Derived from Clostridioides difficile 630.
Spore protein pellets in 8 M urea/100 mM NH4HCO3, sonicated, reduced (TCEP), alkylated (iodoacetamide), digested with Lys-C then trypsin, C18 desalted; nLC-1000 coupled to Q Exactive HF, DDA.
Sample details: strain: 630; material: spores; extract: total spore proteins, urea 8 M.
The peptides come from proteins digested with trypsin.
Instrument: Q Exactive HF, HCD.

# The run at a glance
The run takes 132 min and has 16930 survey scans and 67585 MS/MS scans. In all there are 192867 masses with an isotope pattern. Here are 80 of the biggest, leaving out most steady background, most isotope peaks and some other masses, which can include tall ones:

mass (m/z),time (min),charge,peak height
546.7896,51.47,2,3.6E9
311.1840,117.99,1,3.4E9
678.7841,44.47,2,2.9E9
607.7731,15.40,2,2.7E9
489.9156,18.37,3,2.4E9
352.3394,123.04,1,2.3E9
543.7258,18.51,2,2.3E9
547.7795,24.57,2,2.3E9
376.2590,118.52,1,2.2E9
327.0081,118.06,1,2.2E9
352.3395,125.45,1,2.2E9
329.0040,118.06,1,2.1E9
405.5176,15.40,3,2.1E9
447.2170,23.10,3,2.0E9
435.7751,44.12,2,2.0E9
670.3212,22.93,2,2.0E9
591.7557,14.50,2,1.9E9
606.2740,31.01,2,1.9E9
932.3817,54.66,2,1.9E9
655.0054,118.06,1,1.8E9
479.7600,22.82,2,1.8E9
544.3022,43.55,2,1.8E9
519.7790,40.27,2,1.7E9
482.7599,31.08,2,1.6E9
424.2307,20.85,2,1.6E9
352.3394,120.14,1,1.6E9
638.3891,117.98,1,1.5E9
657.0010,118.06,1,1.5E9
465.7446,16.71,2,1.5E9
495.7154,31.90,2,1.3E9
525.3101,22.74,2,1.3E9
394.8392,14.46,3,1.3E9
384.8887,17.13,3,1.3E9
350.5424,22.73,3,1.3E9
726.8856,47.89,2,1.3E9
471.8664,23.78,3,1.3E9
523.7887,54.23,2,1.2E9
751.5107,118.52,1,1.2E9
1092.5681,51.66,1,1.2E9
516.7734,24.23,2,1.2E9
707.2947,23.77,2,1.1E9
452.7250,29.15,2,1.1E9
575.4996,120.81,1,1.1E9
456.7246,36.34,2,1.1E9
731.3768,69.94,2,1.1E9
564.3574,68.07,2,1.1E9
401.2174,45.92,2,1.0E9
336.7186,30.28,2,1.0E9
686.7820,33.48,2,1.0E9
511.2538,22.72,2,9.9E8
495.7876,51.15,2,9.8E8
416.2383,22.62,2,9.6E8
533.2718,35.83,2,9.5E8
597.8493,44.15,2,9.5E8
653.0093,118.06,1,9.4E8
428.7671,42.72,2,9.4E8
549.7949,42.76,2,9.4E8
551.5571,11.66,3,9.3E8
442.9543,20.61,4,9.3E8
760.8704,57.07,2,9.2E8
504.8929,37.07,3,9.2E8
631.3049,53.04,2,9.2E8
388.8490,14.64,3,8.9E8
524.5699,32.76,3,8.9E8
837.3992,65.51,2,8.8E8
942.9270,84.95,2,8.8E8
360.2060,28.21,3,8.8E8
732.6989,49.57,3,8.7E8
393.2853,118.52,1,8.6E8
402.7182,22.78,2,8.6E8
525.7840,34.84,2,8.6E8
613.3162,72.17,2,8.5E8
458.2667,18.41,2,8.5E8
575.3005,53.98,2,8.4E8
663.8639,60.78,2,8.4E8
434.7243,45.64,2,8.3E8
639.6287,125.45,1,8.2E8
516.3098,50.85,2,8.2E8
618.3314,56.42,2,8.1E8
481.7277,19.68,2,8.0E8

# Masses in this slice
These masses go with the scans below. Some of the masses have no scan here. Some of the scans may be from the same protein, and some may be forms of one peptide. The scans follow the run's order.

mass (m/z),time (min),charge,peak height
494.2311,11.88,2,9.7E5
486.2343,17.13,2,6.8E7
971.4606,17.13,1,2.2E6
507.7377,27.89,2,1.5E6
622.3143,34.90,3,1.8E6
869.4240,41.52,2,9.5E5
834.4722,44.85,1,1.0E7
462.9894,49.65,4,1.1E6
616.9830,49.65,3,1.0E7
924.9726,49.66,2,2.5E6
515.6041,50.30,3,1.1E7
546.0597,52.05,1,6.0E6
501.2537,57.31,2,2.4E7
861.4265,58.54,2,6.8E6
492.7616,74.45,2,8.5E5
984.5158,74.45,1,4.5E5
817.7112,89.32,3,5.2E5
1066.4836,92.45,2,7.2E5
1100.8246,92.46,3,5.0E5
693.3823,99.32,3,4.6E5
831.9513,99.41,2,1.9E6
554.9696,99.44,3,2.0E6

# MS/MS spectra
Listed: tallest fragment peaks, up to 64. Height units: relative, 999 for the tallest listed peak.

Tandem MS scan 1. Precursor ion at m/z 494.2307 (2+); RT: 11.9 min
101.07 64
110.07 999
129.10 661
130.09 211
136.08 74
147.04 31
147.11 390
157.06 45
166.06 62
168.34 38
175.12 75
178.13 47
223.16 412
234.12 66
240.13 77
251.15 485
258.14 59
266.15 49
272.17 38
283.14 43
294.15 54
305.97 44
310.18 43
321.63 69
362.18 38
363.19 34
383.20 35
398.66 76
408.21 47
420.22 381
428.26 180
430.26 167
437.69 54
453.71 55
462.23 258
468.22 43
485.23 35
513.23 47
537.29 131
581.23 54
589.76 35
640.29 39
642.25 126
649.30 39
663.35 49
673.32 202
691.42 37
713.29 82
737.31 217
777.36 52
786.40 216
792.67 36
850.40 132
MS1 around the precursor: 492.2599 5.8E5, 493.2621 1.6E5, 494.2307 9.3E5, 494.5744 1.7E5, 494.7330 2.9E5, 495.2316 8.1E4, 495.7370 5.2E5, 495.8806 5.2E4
Possible identities:
#1 HLEDM(ox)AQK, 0.98
Ion assignments:
ion	m/z
imm. Q	101.07
imm. H	110.07
y1-H2O	129.10
y1-NH3	130.09
y1	147.11
a2	223.16
b2	251.15
y2-NH3	258.14
b5^2+	321.63
b3-H2O	362.18
precursor-CH4SO^2+	462.23
precursor-H2O^2+	485.23
b5	642.25
y6-CH4SO	673.32
b6	713.29
y6	737.31
b7-CH4SO	777.36
y7-CH4SO	786.40
y7	850.40

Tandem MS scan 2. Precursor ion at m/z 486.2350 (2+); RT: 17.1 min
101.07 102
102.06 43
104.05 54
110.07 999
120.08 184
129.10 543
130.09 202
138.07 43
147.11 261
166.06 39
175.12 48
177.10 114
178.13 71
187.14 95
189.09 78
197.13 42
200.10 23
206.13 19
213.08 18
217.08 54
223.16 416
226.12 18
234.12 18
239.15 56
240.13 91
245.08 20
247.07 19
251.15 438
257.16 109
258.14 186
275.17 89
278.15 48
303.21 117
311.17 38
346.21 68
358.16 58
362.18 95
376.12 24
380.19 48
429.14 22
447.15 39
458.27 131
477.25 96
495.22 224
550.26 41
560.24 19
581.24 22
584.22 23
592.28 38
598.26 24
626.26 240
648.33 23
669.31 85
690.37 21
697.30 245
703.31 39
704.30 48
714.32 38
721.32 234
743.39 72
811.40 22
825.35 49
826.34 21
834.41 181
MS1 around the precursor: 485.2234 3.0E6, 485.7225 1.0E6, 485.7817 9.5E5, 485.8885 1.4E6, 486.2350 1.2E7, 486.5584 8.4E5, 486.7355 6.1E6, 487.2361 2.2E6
Relative to scan 1, this peptide measures about 15.99 Da lighter. Recurring here: scan 1's b2 and y1. Shifted by that mass: that scan's b5 to 626.26, b6 to 697.30, y6 to 721.32, y7 to 834.41.
Possible identities:
#1 HLEDMAQK, 0.99
Ion assignments:
ion	m/z
imm. Q	101.07
imm. E	102.06
imm. M	104.05
imm. H	110.07
y1-H2O	129.10
y1-NH3	130.09
y1	147.11
int(AQ)	200.10
int(ED-CO)	217.08
a2	223.16
int(ED)	245.08
int(DM)	247.07
b2	251.15
y2-H2O	257.16
y2-NH3	258.14
y2	275.17
y3	346.21
int(LED)	358.16
b3-H2O	362.18
int(EDM)	376.12
b3	380.19
int(EDMA)	447.15
y4	477.25
b4	495.22
y5	592.28
a5	598.26
b5	626.26
a6	669.31
b6	697.30
y6-H2O	703.31
y6-NH3	704.30
y6	721.32
b7	825.35
y7	834.41

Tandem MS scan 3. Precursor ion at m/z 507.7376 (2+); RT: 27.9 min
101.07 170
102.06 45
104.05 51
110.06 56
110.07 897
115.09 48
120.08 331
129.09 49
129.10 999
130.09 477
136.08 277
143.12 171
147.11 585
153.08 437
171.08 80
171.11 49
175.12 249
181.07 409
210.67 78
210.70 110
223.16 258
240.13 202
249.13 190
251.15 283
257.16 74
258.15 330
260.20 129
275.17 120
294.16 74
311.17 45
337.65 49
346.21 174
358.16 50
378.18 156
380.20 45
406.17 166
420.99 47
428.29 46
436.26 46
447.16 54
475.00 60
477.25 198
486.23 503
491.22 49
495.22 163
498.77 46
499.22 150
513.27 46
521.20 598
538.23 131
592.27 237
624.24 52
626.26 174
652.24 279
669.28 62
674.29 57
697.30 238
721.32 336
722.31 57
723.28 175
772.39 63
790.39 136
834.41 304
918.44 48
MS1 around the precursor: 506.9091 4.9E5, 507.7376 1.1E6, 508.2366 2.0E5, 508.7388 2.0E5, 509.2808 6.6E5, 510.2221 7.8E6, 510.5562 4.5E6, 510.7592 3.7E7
Compared with scan 2, the neutral mass is about 43.01 Da heavier. Shared peaks include that scan's y1, y2, y3, y4, y5, y6 and y7. Moved by the same mass: scan 2's b2 to 294.16, b4 to 538.23.
Possible identities:
#1 (carb)-HLEDMAQK, 0.90
Ion assignments:
ion	m/z
imm. Q	101.07
imm. E	102.06
imm. M	104.05
imm. H	110.07
y1-H2O	129.10
y1-NH3	130.09
y1	147.11
a1	153.08
b1	181.07
y2-H2O	257.16
y2-NH3	258.15
y2	275.17
b2	294.16
y3	346.21
int(EDMA)	447.16
y4	477.25
precursor-NH3^2+	499.22
b4	538.23
y5	592.27
y6	721.32
y7	834.41

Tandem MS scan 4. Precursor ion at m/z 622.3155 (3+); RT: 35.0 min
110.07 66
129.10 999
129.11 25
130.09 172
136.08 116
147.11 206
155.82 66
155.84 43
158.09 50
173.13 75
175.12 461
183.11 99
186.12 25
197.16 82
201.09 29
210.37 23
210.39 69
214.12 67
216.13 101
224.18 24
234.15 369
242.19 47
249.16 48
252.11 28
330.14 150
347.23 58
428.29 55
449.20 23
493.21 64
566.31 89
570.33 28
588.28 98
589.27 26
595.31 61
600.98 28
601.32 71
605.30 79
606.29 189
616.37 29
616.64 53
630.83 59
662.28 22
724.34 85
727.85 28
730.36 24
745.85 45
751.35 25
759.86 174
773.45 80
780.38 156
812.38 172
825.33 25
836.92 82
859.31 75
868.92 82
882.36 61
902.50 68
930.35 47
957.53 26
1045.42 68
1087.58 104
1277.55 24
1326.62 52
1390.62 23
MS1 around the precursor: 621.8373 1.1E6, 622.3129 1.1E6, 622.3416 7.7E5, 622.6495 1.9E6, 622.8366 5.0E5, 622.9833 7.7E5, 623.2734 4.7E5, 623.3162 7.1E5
Possible identities:
#1 KLTM(ox)DEIREEGEAISK, 0.99
Ion assignments:
ion	m/z
y1-H2O	129.10
imm. R	129.11
y1-NH3	130.09
y1	147.11
y2-H2O	216.13
b2-H2O	224.18
y2	234.15
b2	242.19
y3	347.23
y10^2+	566.31
b5-NH3	588.28
precursor-CH4SO^3+	600.98
precursor-NH3^3+	616.64
y11^2+	630.83
b12^2+	724.34
b13-NH3^2+	751.35
b13^2+	759.86
y14-CH4SO^2+	780.38
y14^2+	812.38
y15-CH4SO^2+	836.92
y15^2+	868.92

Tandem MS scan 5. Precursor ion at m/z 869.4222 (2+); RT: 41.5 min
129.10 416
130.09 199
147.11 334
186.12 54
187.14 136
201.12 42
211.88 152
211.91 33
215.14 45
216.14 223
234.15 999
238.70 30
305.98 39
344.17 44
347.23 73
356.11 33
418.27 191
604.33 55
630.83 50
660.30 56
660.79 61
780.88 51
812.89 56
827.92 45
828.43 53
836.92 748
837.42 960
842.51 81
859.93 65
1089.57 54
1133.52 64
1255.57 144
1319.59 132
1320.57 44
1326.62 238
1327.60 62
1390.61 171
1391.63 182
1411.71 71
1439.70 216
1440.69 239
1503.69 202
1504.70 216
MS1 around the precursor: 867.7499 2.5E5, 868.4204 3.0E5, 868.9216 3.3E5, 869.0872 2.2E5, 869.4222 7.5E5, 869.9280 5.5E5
Possible identities:
#1 LTM(ox)DEIREEGEAISK isolated at M+1, 0.99
Ion assignments:
ion	m/z
y1-H2O	129.10
y1-NH3	130.09
y1	147.11
a2	187.14
int(IS)	201.12
b2	215.14
y2-H2O	216.14
y2	234.15
y3	347.23
y4	418.27
y6	604.33
y11^2+	630.83
b11^2+	660.30
precursor-CH4SO^2+	836.92
precursor-CH4SO^2+ 13C	837.42
precursor-H2O^2+	859.93
b9	1133.52
b11	1319.59
b12-CH4SO	1326.62
b12	1390.61
b13-CH4SO	1439.70
b13	1503.69
y13-H2O	1504.70

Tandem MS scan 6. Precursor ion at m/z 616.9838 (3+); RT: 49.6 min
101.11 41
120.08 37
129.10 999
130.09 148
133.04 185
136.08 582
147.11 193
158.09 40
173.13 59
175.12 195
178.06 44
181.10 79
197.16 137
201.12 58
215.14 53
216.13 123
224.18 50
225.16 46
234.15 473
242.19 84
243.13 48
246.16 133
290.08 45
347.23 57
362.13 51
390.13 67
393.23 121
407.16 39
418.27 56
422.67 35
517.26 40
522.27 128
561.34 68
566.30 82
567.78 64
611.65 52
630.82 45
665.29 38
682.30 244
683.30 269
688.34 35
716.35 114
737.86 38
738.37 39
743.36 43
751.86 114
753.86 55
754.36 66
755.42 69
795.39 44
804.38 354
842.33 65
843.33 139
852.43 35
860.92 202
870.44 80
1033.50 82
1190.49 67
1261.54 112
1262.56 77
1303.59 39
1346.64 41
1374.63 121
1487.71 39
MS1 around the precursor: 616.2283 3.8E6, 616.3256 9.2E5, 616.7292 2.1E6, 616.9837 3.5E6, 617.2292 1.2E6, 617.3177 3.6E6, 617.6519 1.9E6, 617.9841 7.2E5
Compared with scan 4, this peptide measures about 16.00 Da lighter. The peaks in common include that scan's b2, y1, y2, y3, y10^2+ and y11^2+. Moved by the same mass, divided by the ion's charge: scan 4's b12^2+ to 716.35, b13^2+ to 751.86, y14^2+ to 804.38, y15^2+ to 860.92.
Possible identities:
#1 KLTMDEIREEGEAISK, 0.99
Ion assignments:
ion	m/z
a1	101.11
y1-H2O	129.10
y1-NH3	130.09
y1	147.11
y4-NH3^2+	201.12
y2-H2O	216.13
b2-H2O	224.18
b2-NH3	225.16
y2	234.15
b2	242.19
y3	347.23
y4	418.27
y10^2+	566.30
y11^2+	630.82
y12^2+	688.34
b12^2+	716.35
b13-NH3^2+	743.36
b13^2+	751.86
y13^2+	753.86
y13^2+ 13C	754.36
y14^2+	804.38
y15^2+	860.92

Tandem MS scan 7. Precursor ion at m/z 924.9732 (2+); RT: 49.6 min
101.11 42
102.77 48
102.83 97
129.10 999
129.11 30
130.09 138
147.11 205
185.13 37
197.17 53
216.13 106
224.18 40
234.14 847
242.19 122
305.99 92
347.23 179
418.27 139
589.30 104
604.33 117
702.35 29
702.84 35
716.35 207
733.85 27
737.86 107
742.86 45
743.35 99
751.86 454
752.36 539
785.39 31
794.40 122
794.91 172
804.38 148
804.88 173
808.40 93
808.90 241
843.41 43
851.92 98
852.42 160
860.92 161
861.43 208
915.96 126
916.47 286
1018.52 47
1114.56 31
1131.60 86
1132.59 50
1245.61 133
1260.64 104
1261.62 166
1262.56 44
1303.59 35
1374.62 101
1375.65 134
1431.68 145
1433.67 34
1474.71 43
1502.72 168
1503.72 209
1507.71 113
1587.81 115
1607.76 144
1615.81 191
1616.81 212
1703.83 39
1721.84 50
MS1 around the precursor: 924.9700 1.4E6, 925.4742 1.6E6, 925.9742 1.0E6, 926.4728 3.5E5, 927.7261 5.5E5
Same neutral mass as scan 6, in a different charge state and at about the same time. Shared peaks include that scan's b12^2+, b13^2+, y1, y2, y3, y4, y14^2+ and y15^2+.
Possible identities:
#1 KLTMDEIREEGEAISK, 0.99
Ion assignments:
ion	m/z
a1	101.11
y1-H2O	129.10
imm. R	129.11
y1-NH3	130.09
y1	147.11
int(AI)	185.13
y2-H2O	216.13
b2-H2O	224.18
y2	234.14
b2	242.19
y3	347.23
y4	418.27
b5	589.30
y6	604.33
b12^2+	716.35
b13-H2O^2+	742.86
b13-NH3^2+	743.35
b13^2+	751.86
b13^2+ 13C	752.36
y14^2+	804.38
y14^2+ 13C	804.88
b14^2+	808.40
b15-NH3^2+	843.41
b15^2+	851.92
b15^2+ 13C	852.42
y15^2+	860.92
y15^2+ 13C	861.43
precursor-H2O^2+	915.96
precursor-NH3^2+	916.47
y9	1018.52
y10-NH3	1114.56
y10	1131.60
b10	1245.61
y11	1260.64
b12	1431.68
b13	1502.72
b13 13C	1503.72
a14	1587.81
y14	1607.76
b14	1615.81
b14 13C	1616.81
y15-NH3	1703.83

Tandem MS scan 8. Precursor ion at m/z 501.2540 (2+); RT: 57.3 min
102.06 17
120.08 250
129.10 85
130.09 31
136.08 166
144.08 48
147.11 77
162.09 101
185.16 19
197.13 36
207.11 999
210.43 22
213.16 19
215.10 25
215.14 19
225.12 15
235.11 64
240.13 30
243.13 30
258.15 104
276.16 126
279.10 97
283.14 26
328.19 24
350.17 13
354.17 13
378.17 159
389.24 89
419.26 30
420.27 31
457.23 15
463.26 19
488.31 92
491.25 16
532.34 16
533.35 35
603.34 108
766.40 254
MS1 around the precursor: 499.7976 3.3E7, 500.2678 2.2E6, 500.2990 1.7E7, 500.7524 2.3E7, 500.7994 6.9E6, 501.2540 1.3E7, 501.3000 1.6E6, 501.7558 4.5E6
Possible identities:
#1 SFYDVIEK isolated at M+1, 0.99
Ion assignments:
ion	m/z
imm. E	102.06
imm. F	120.08
y1-H2O	129.10
y1-NH3	130.09
imm. Y	136.08
y1	147.11
int(VI-CO)	185.16
a2	207.11
int(VI)	213.16
int(DV)	215.10
int(IE-CO)	215.14
int(IE-H2O)	225.12
b2	235.11
int(IE)	243.13
y2-H2O	258.15
y2	276.16
int(YD)	279.10
int(DVI)	328.19
int(YDV)	378.17
y3	389.24
y7^2+	457.23
y4	488.31
int(YDVI)	491.25
y5	603.34
y6	766.40

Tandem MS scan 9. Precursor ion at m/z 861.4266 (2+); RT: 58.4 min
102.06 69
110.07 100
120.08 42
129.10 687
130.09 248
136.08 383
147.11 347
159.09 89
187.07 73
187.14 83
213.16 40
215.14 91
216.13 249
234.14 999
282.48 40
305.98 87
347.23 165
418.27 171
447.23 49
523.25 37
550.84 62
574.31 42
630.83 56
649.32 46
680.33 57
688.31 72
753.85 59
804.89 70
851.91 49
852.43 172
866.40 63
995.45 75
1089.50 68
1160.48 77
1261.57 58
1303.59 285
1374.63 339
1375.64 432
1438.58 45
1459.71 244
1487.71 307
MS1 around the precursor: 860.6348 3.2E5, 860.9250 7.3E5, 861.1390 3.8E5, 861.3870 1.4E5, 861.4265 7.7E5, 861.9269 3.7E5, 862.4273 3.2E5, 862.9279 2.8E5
Possible identities:
#1 LTMDEIREEGEAISK isolated at M+1, 0.90
Ion assignments:
ion	m/z
imm. E	102.06
y1-H2O	129.10
y1-NH3	130.09
y1	147.11
int(EG)	187.07
a2	187.14
b2	215.14
y2-H2O	216.13
y2	234.14
y3	347.23
y4	418.27
y11^2+	630.83
precursor-H2O^2+	851.91
b11	1303.59
b12	1374.63
b12 13C	1375.64
a13	1459.71
b13	1487.71

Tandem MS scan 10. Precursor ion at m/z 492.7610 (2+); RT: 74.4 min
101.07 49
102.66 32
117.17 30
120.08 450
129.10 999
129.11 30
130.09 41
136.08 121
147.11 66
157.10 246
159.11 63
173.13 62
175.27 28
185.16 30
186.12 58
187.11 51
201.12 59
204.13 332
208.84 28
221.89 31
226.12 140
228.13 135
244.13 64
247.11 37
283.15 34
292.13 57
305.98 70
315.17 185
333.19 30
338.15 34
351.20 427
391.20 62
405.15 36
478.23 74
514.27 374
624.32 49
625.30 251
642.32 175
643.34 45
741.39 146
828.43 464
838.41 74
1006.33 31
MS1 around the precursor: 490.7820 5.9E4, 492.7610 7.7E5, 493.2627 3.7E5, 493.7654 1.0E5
Possible identities:
#1 (carb)-LSVQYFGK, 0.90
Ion assignments:
ion	m/z
imm. Q	101.07
imm. F	120.08
a1	129.10
y1-NH3	130.09
imm. Y	136.08
y1	147.11
b1	157.10
y2-H2O	186.12
y2-NH3	187.11
y2	204.13
b2-H2O	226.12
int(VQ)	228.13
b2	244.13
int(QY)	292.13
int(SVQ)	315.17
y3	351.20
int(VQY)	391.20
y4	514.27
y5-NH3	625.30
y5	642.32
y6	741.39
y7	828.43
b7	838.41

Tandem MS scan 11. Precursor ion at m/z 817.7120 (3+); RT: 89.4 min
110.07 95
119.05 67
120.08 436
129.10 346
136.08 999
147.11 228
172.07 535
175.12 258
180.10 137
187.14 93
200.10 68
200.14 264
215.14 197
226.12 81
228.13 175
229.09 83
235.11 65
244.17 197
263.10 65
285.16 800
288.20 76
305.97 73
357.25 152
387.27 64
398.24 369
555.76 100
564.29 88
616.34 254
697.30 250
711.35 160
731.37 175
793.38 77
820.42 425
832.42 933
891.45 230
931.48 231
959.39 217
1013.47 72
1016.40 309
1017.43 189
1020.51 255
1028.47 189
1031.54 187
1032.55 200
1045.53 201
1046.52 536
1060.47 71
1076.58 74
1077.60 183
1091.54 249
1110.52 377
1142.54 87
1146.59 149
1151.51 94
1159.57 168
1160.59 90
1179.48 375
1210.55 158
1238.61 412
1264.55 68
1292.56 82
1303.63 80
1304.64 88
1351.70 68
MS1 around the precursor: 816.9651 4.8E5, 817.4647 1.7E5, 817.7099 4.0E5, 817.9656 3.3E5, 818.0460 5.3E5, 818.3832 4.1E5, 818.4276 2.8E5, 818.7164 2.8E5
Possible identities:
#1 YRDFDFDGYLNNVTDNDVLR, 0.99
Ion assignments:
ion	m/z
imm. F	120.08
imm. Y	136.08
y1	175.12
y2	288.20
y3	387.27
y5	616.34
b5	697.30
y6	731.37
y7	832.42
y8	931.48
b7	959.39
b8	1016.40
y9	1045.53
y10-NH3	1142.54
y10	1159.57
b9	1179.48
b10	1292.56

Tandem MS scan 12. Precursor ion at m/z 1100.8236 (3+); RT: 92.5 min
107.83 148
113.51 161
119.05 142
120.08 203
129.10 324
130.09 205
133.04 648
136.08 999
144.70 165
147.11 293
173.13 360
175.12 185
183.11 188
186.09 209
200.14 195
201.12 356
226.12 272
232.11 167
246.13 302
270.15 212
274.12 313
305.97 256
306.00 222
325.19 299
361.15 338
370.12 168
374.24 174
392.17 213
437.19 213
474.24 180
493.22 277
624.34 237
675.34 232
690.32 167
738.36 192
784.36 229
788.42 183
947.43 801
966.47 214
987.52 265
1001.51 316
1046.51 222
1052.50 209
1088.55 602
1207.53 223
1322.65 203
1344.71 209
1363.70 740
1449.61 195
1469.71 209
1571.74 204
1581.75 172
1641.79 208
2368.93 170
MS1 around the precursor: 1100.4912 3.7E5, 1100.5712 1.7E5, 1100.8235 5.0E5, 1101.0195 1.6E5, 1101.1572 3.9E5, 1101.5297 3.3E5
Possible identities:
#1 TVC(cam)LYTPMYIANYC(cam)VN(deam)QC(cam)VYC(cam)SYNIK isolated at M+2, 0.65
#2 TVC(cam)LYTPMYIANYC(cam)VNQ(deam)C(cam)VYC(cam)SYNIK isolated at M+2, 0.15
#3 TVC(cam)LYTPMYIANYC(cam)VNQC(cam)VYC(cam)SYNIK isolated at M+3, 0.05
A deamidated peptide is hard to tell from a heavier isotope of the unmodified one.
Ion assignments (best match):
ion	m/z
y1-H2O	129.10
y1-NH3	130.09
imm. C(cam)	133.04
imm. Y	136.08
y1	147.11
a2	173.13
b2-H2O	183.11
b2	201.12
b3	361.15
y3	374.24
int(PMY)	392.17
int(C(cam)LY)	437.19
b4	474.24
y5	624.34
y6	784.36
y7	947.43
y8	1046.51
y11	1449.61

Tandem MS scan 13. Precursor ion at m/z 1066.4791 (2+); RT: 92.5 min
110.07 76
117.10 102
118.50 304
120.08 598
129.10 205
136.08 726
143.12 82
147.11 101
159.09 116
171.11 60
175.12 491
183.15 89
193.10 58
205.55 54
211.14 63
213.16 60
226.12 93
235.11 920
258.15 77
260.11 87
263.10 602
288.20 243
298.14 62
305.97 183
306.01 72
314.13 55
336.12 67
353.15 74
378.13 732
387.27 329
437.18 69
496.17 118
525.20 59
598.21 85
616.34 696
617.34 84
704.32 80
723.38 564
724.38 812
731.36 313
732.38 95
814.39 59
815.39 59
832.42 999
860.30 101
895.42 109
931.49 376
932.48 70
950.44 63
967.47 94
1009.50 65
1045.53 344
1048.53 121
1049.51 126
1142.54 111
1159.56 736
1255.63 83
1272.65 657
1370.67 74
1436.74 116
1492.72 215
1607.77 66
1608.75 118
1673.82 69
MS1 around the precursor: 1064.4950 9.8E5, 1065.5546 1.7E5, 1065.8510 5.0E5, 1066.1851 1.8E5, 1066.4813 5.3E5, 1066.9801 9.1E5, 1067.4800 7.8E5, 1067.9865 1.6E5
Against scan 11, the neutral mass is about 319.17 Da lighter. The peaks in common include that scan's y2, y3, y5, y6, y7, y8, y9 and y10. Shifted by that mass: scan 11's b5 to 378.13 (b3 here), b9 to 860.30 (b7 here).
Possible identities:
#1 DFDFDGYLNNVTDNDVLR, 0.99
Ion assignments:
ion	m/z
imm. F	120.08
imm. Y	136.08
y1	175.12
int(VL)	213.16
a2	235.11
b2	263.10
y2	288.20
int(DGY)	336.12
b3	378.13
y3	387.27
b4	525.20
y5	616.34
y6	731.36
y7-H2O	814.39
y7-NH3	815.39
y7	832.42
b7	860.30
y8	931.49
y9	1045.53
y10-NH3	1142.54
y10	1159.56
y11-NH3	1255.63
y11	1272.65
y13	1492.72
y14	1607.77

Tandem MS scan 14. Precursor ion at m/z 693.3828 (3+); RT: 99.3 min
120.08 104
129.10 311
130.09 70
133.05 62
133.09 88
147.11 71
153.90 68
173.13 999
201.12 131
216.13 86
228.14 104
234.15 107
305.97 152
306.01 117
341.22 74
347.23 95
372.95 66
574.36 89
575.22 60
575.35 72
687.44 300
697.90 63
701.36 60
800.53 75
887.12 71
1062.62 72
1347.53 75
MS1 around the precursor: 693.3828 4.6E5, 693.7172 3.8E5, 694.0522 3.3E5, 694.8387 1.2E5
Possible identities:
#1 SLSKDKLEDFDILNLLSK, 0.90
Ion assignments:
ion	m/z
imm. F	120.08
y1-H2O	129.10
y1-NH3	130.09
y1	147.11
a2	173.13
b2	201.12
y2-H2O	216.13
int(LN)	228.14
y2	234.15
int(ILN)	341.22
y3	347.23
y5	574.36
y6	687.44
y7	800.53
y9	1062.62

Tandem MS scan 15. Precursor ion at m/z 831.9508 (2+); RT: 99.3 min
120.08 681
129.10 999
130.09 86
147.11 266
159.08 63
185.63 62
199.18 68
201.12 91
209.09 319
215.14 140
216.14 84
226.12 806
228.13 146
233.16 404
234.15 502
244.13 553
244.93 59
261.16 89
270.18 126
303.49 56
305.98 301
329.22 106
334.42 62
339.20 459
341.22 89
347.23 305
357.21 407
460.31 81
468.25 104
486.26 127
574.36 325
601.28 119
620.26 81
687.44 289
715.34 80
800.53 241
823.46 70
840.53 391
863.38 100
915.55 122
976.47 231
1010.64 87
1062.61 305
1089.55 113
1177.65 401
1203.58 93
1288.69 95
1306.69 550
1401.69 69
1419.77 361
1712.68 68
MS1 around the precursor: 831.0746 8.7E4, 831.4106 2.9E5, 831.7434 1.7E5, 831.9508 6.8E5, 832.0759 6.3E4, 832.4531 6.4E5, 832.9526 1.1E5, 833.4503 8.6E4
Compared with scan 14, this peptide measures about 415.24 Da lighter. Shared peaks include scan 14's y1, y2, y3, y5, y6, y7 and y9.
Possible identities:
#1 DKLEDFDILNLLSK, 0.99
Ion assignments:
ion	m/z
imm. F	120.08
y1-H2O	129.10
y1-NH3	130.09
y1	147.11
int(LS)	201.12
a2	216.14
b2-H2O	226.12
int(LN)	228.13
y2	234.15
b2	244.13
a3	329.22
b3-H2O	339.20
int(ILN)	341.22
y3	347.23
b3	357.21
y4	460.31
b4-H2O	468.25
b4	486.26
y5	574.36
b5	601.28
y6	687.44
y7	800.53
b7	863.38
y8	915.55
b8	976.47
y9	1062.61
b9	1089.55
y10	1177.65
b10	1203.58
y11-H2O	1288.69
y11	1306.69
y12	1419.77

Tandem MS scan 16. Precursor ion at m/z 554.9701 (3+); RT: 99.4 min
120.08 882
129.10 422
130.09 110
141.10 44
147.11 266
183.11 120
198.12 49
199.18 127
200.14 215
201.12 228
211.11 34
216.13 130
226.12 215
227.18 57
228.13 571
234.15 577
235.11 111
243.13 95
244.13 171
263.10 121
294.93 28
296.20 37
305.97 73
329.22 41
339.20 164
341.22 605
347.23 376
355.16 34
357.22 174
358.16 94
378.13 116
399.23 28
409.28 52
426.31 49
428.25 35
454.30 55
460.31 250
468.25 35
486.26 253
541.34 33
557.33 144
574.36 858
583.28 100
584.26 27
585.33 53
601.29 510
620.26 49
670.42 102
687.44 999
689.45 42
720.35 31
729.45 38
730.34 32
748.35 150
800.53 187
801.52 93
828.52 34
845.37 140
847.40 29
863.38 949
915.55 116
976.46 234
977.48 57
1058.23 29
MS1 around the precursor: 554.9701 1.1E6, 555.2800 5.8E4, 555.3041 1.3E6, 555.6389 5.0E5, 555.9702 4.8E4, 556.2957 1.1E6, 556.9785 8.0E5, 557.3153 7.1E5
Same neutral mass as scan 15, in a different charge state and at about the same time. The peaks in common include scan 15's y1, y2, y3, y4, y5, y6, y7 and y8.
Possible identities:
#1 DKLEDFDILNLLSK, 0.99
Ion assignments:
ion	m/z
imm. F	120.08
y1-H2O	129.10
y1-NH3	130.09
y1	147.11
int(LS-H2O)	183.11
int(IL-CO)	199.18
int(LN-CO)	200.14
int(LS)	201.12
a2	216.13
b2-H2O	226.12
int(IL)	227.18
int(LN)	228.13
y2	234.15
int(DF-CO)	235.11
int(LE)	243.13
b2	244.13
int(DF)	263.10
a3	329.22
b3-H2O	339.20
int(ILN)	341.22
y3	347.23
b3	357.22
int(LED)	358.16
int(DFD)	378.13
int(NLLS)	428.25
int(ILNL)	454.30
y4	460.31
b4-H2O	468.25
b4	486.26
y5-NH3	557.33
y5	574.36
b5-H2O	583.28
b5	601.29
y6-NH3	670.42
y6	687.44
b6-H2O	730.34
b6	748.35
y7	800.53
b7-H2O	845.37
b7	863.38
y8	915.55
b8	976.46

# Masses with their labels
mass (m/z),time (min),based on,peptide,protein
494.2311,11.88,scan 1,HLEDM(ox)AQK,thiH
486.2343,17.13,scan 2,HLEDMAQK,thiH
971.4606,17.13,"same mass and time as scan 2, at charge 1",HLEDMAQK,thiH
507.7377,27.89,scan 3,(carb)-HLEDMAQK,thiH
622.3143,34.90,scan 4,KLTM(ox)DEIREEGEAISK,thiH
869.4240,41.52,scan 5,LTM(ox)DEIREEGEAISK isolated at M+1,thiH
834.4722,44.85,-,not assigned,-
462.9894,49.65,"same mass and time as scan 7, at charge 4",KLTMDEIREEGEAISK,thiH
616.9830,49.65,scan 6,KLTMDEIREEGEAISK,thiH
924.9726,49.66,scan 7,KLTMDEIREEGEAISK,thiH
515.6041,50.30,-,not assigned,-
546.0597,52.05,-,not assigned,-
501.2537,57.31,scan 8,SFYDVIEK isolated at M+1,thiH
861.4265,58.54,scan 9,LTMDEIREEGEAISK isolated at M+1,thiH
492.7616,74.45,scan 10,(carb)-LSVQYFGK,thiH
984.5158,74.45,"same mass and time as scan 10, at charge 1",(carb)-LSVQYFGK,thiH
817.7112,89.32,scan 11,YRDFDFDGYLNNVTDNDVLR,thiH
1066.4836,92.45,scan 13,DFDFDGYLNNVTDNDVLR,thiH
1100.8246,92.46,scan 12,TVC(cam)LYTPMYIANYC(cam)VN(deam)QC(cam)VYC(cam)SYNIK isolated at M+2 (uncertain),thiH
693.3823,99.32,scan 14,SLSKDKLEDFDILNLLSK,thiH
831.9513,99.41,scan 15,DKLEDFDILNLLSK,thiH
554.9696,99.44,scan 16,DKLEDFDILNLLSK,thiH

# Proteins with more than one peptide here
- Scans 1, 2, 3, 4, 5, 6, 7, 8, 9, 10, 11, 12, 13, 14, 15 and 16: 10 peptides of Thiamine biosynthesis protein ThiH (thiH, Q186R5). These scans cover residues 2-47, 52-59, 63-96 and 103-118 of its 367 residues.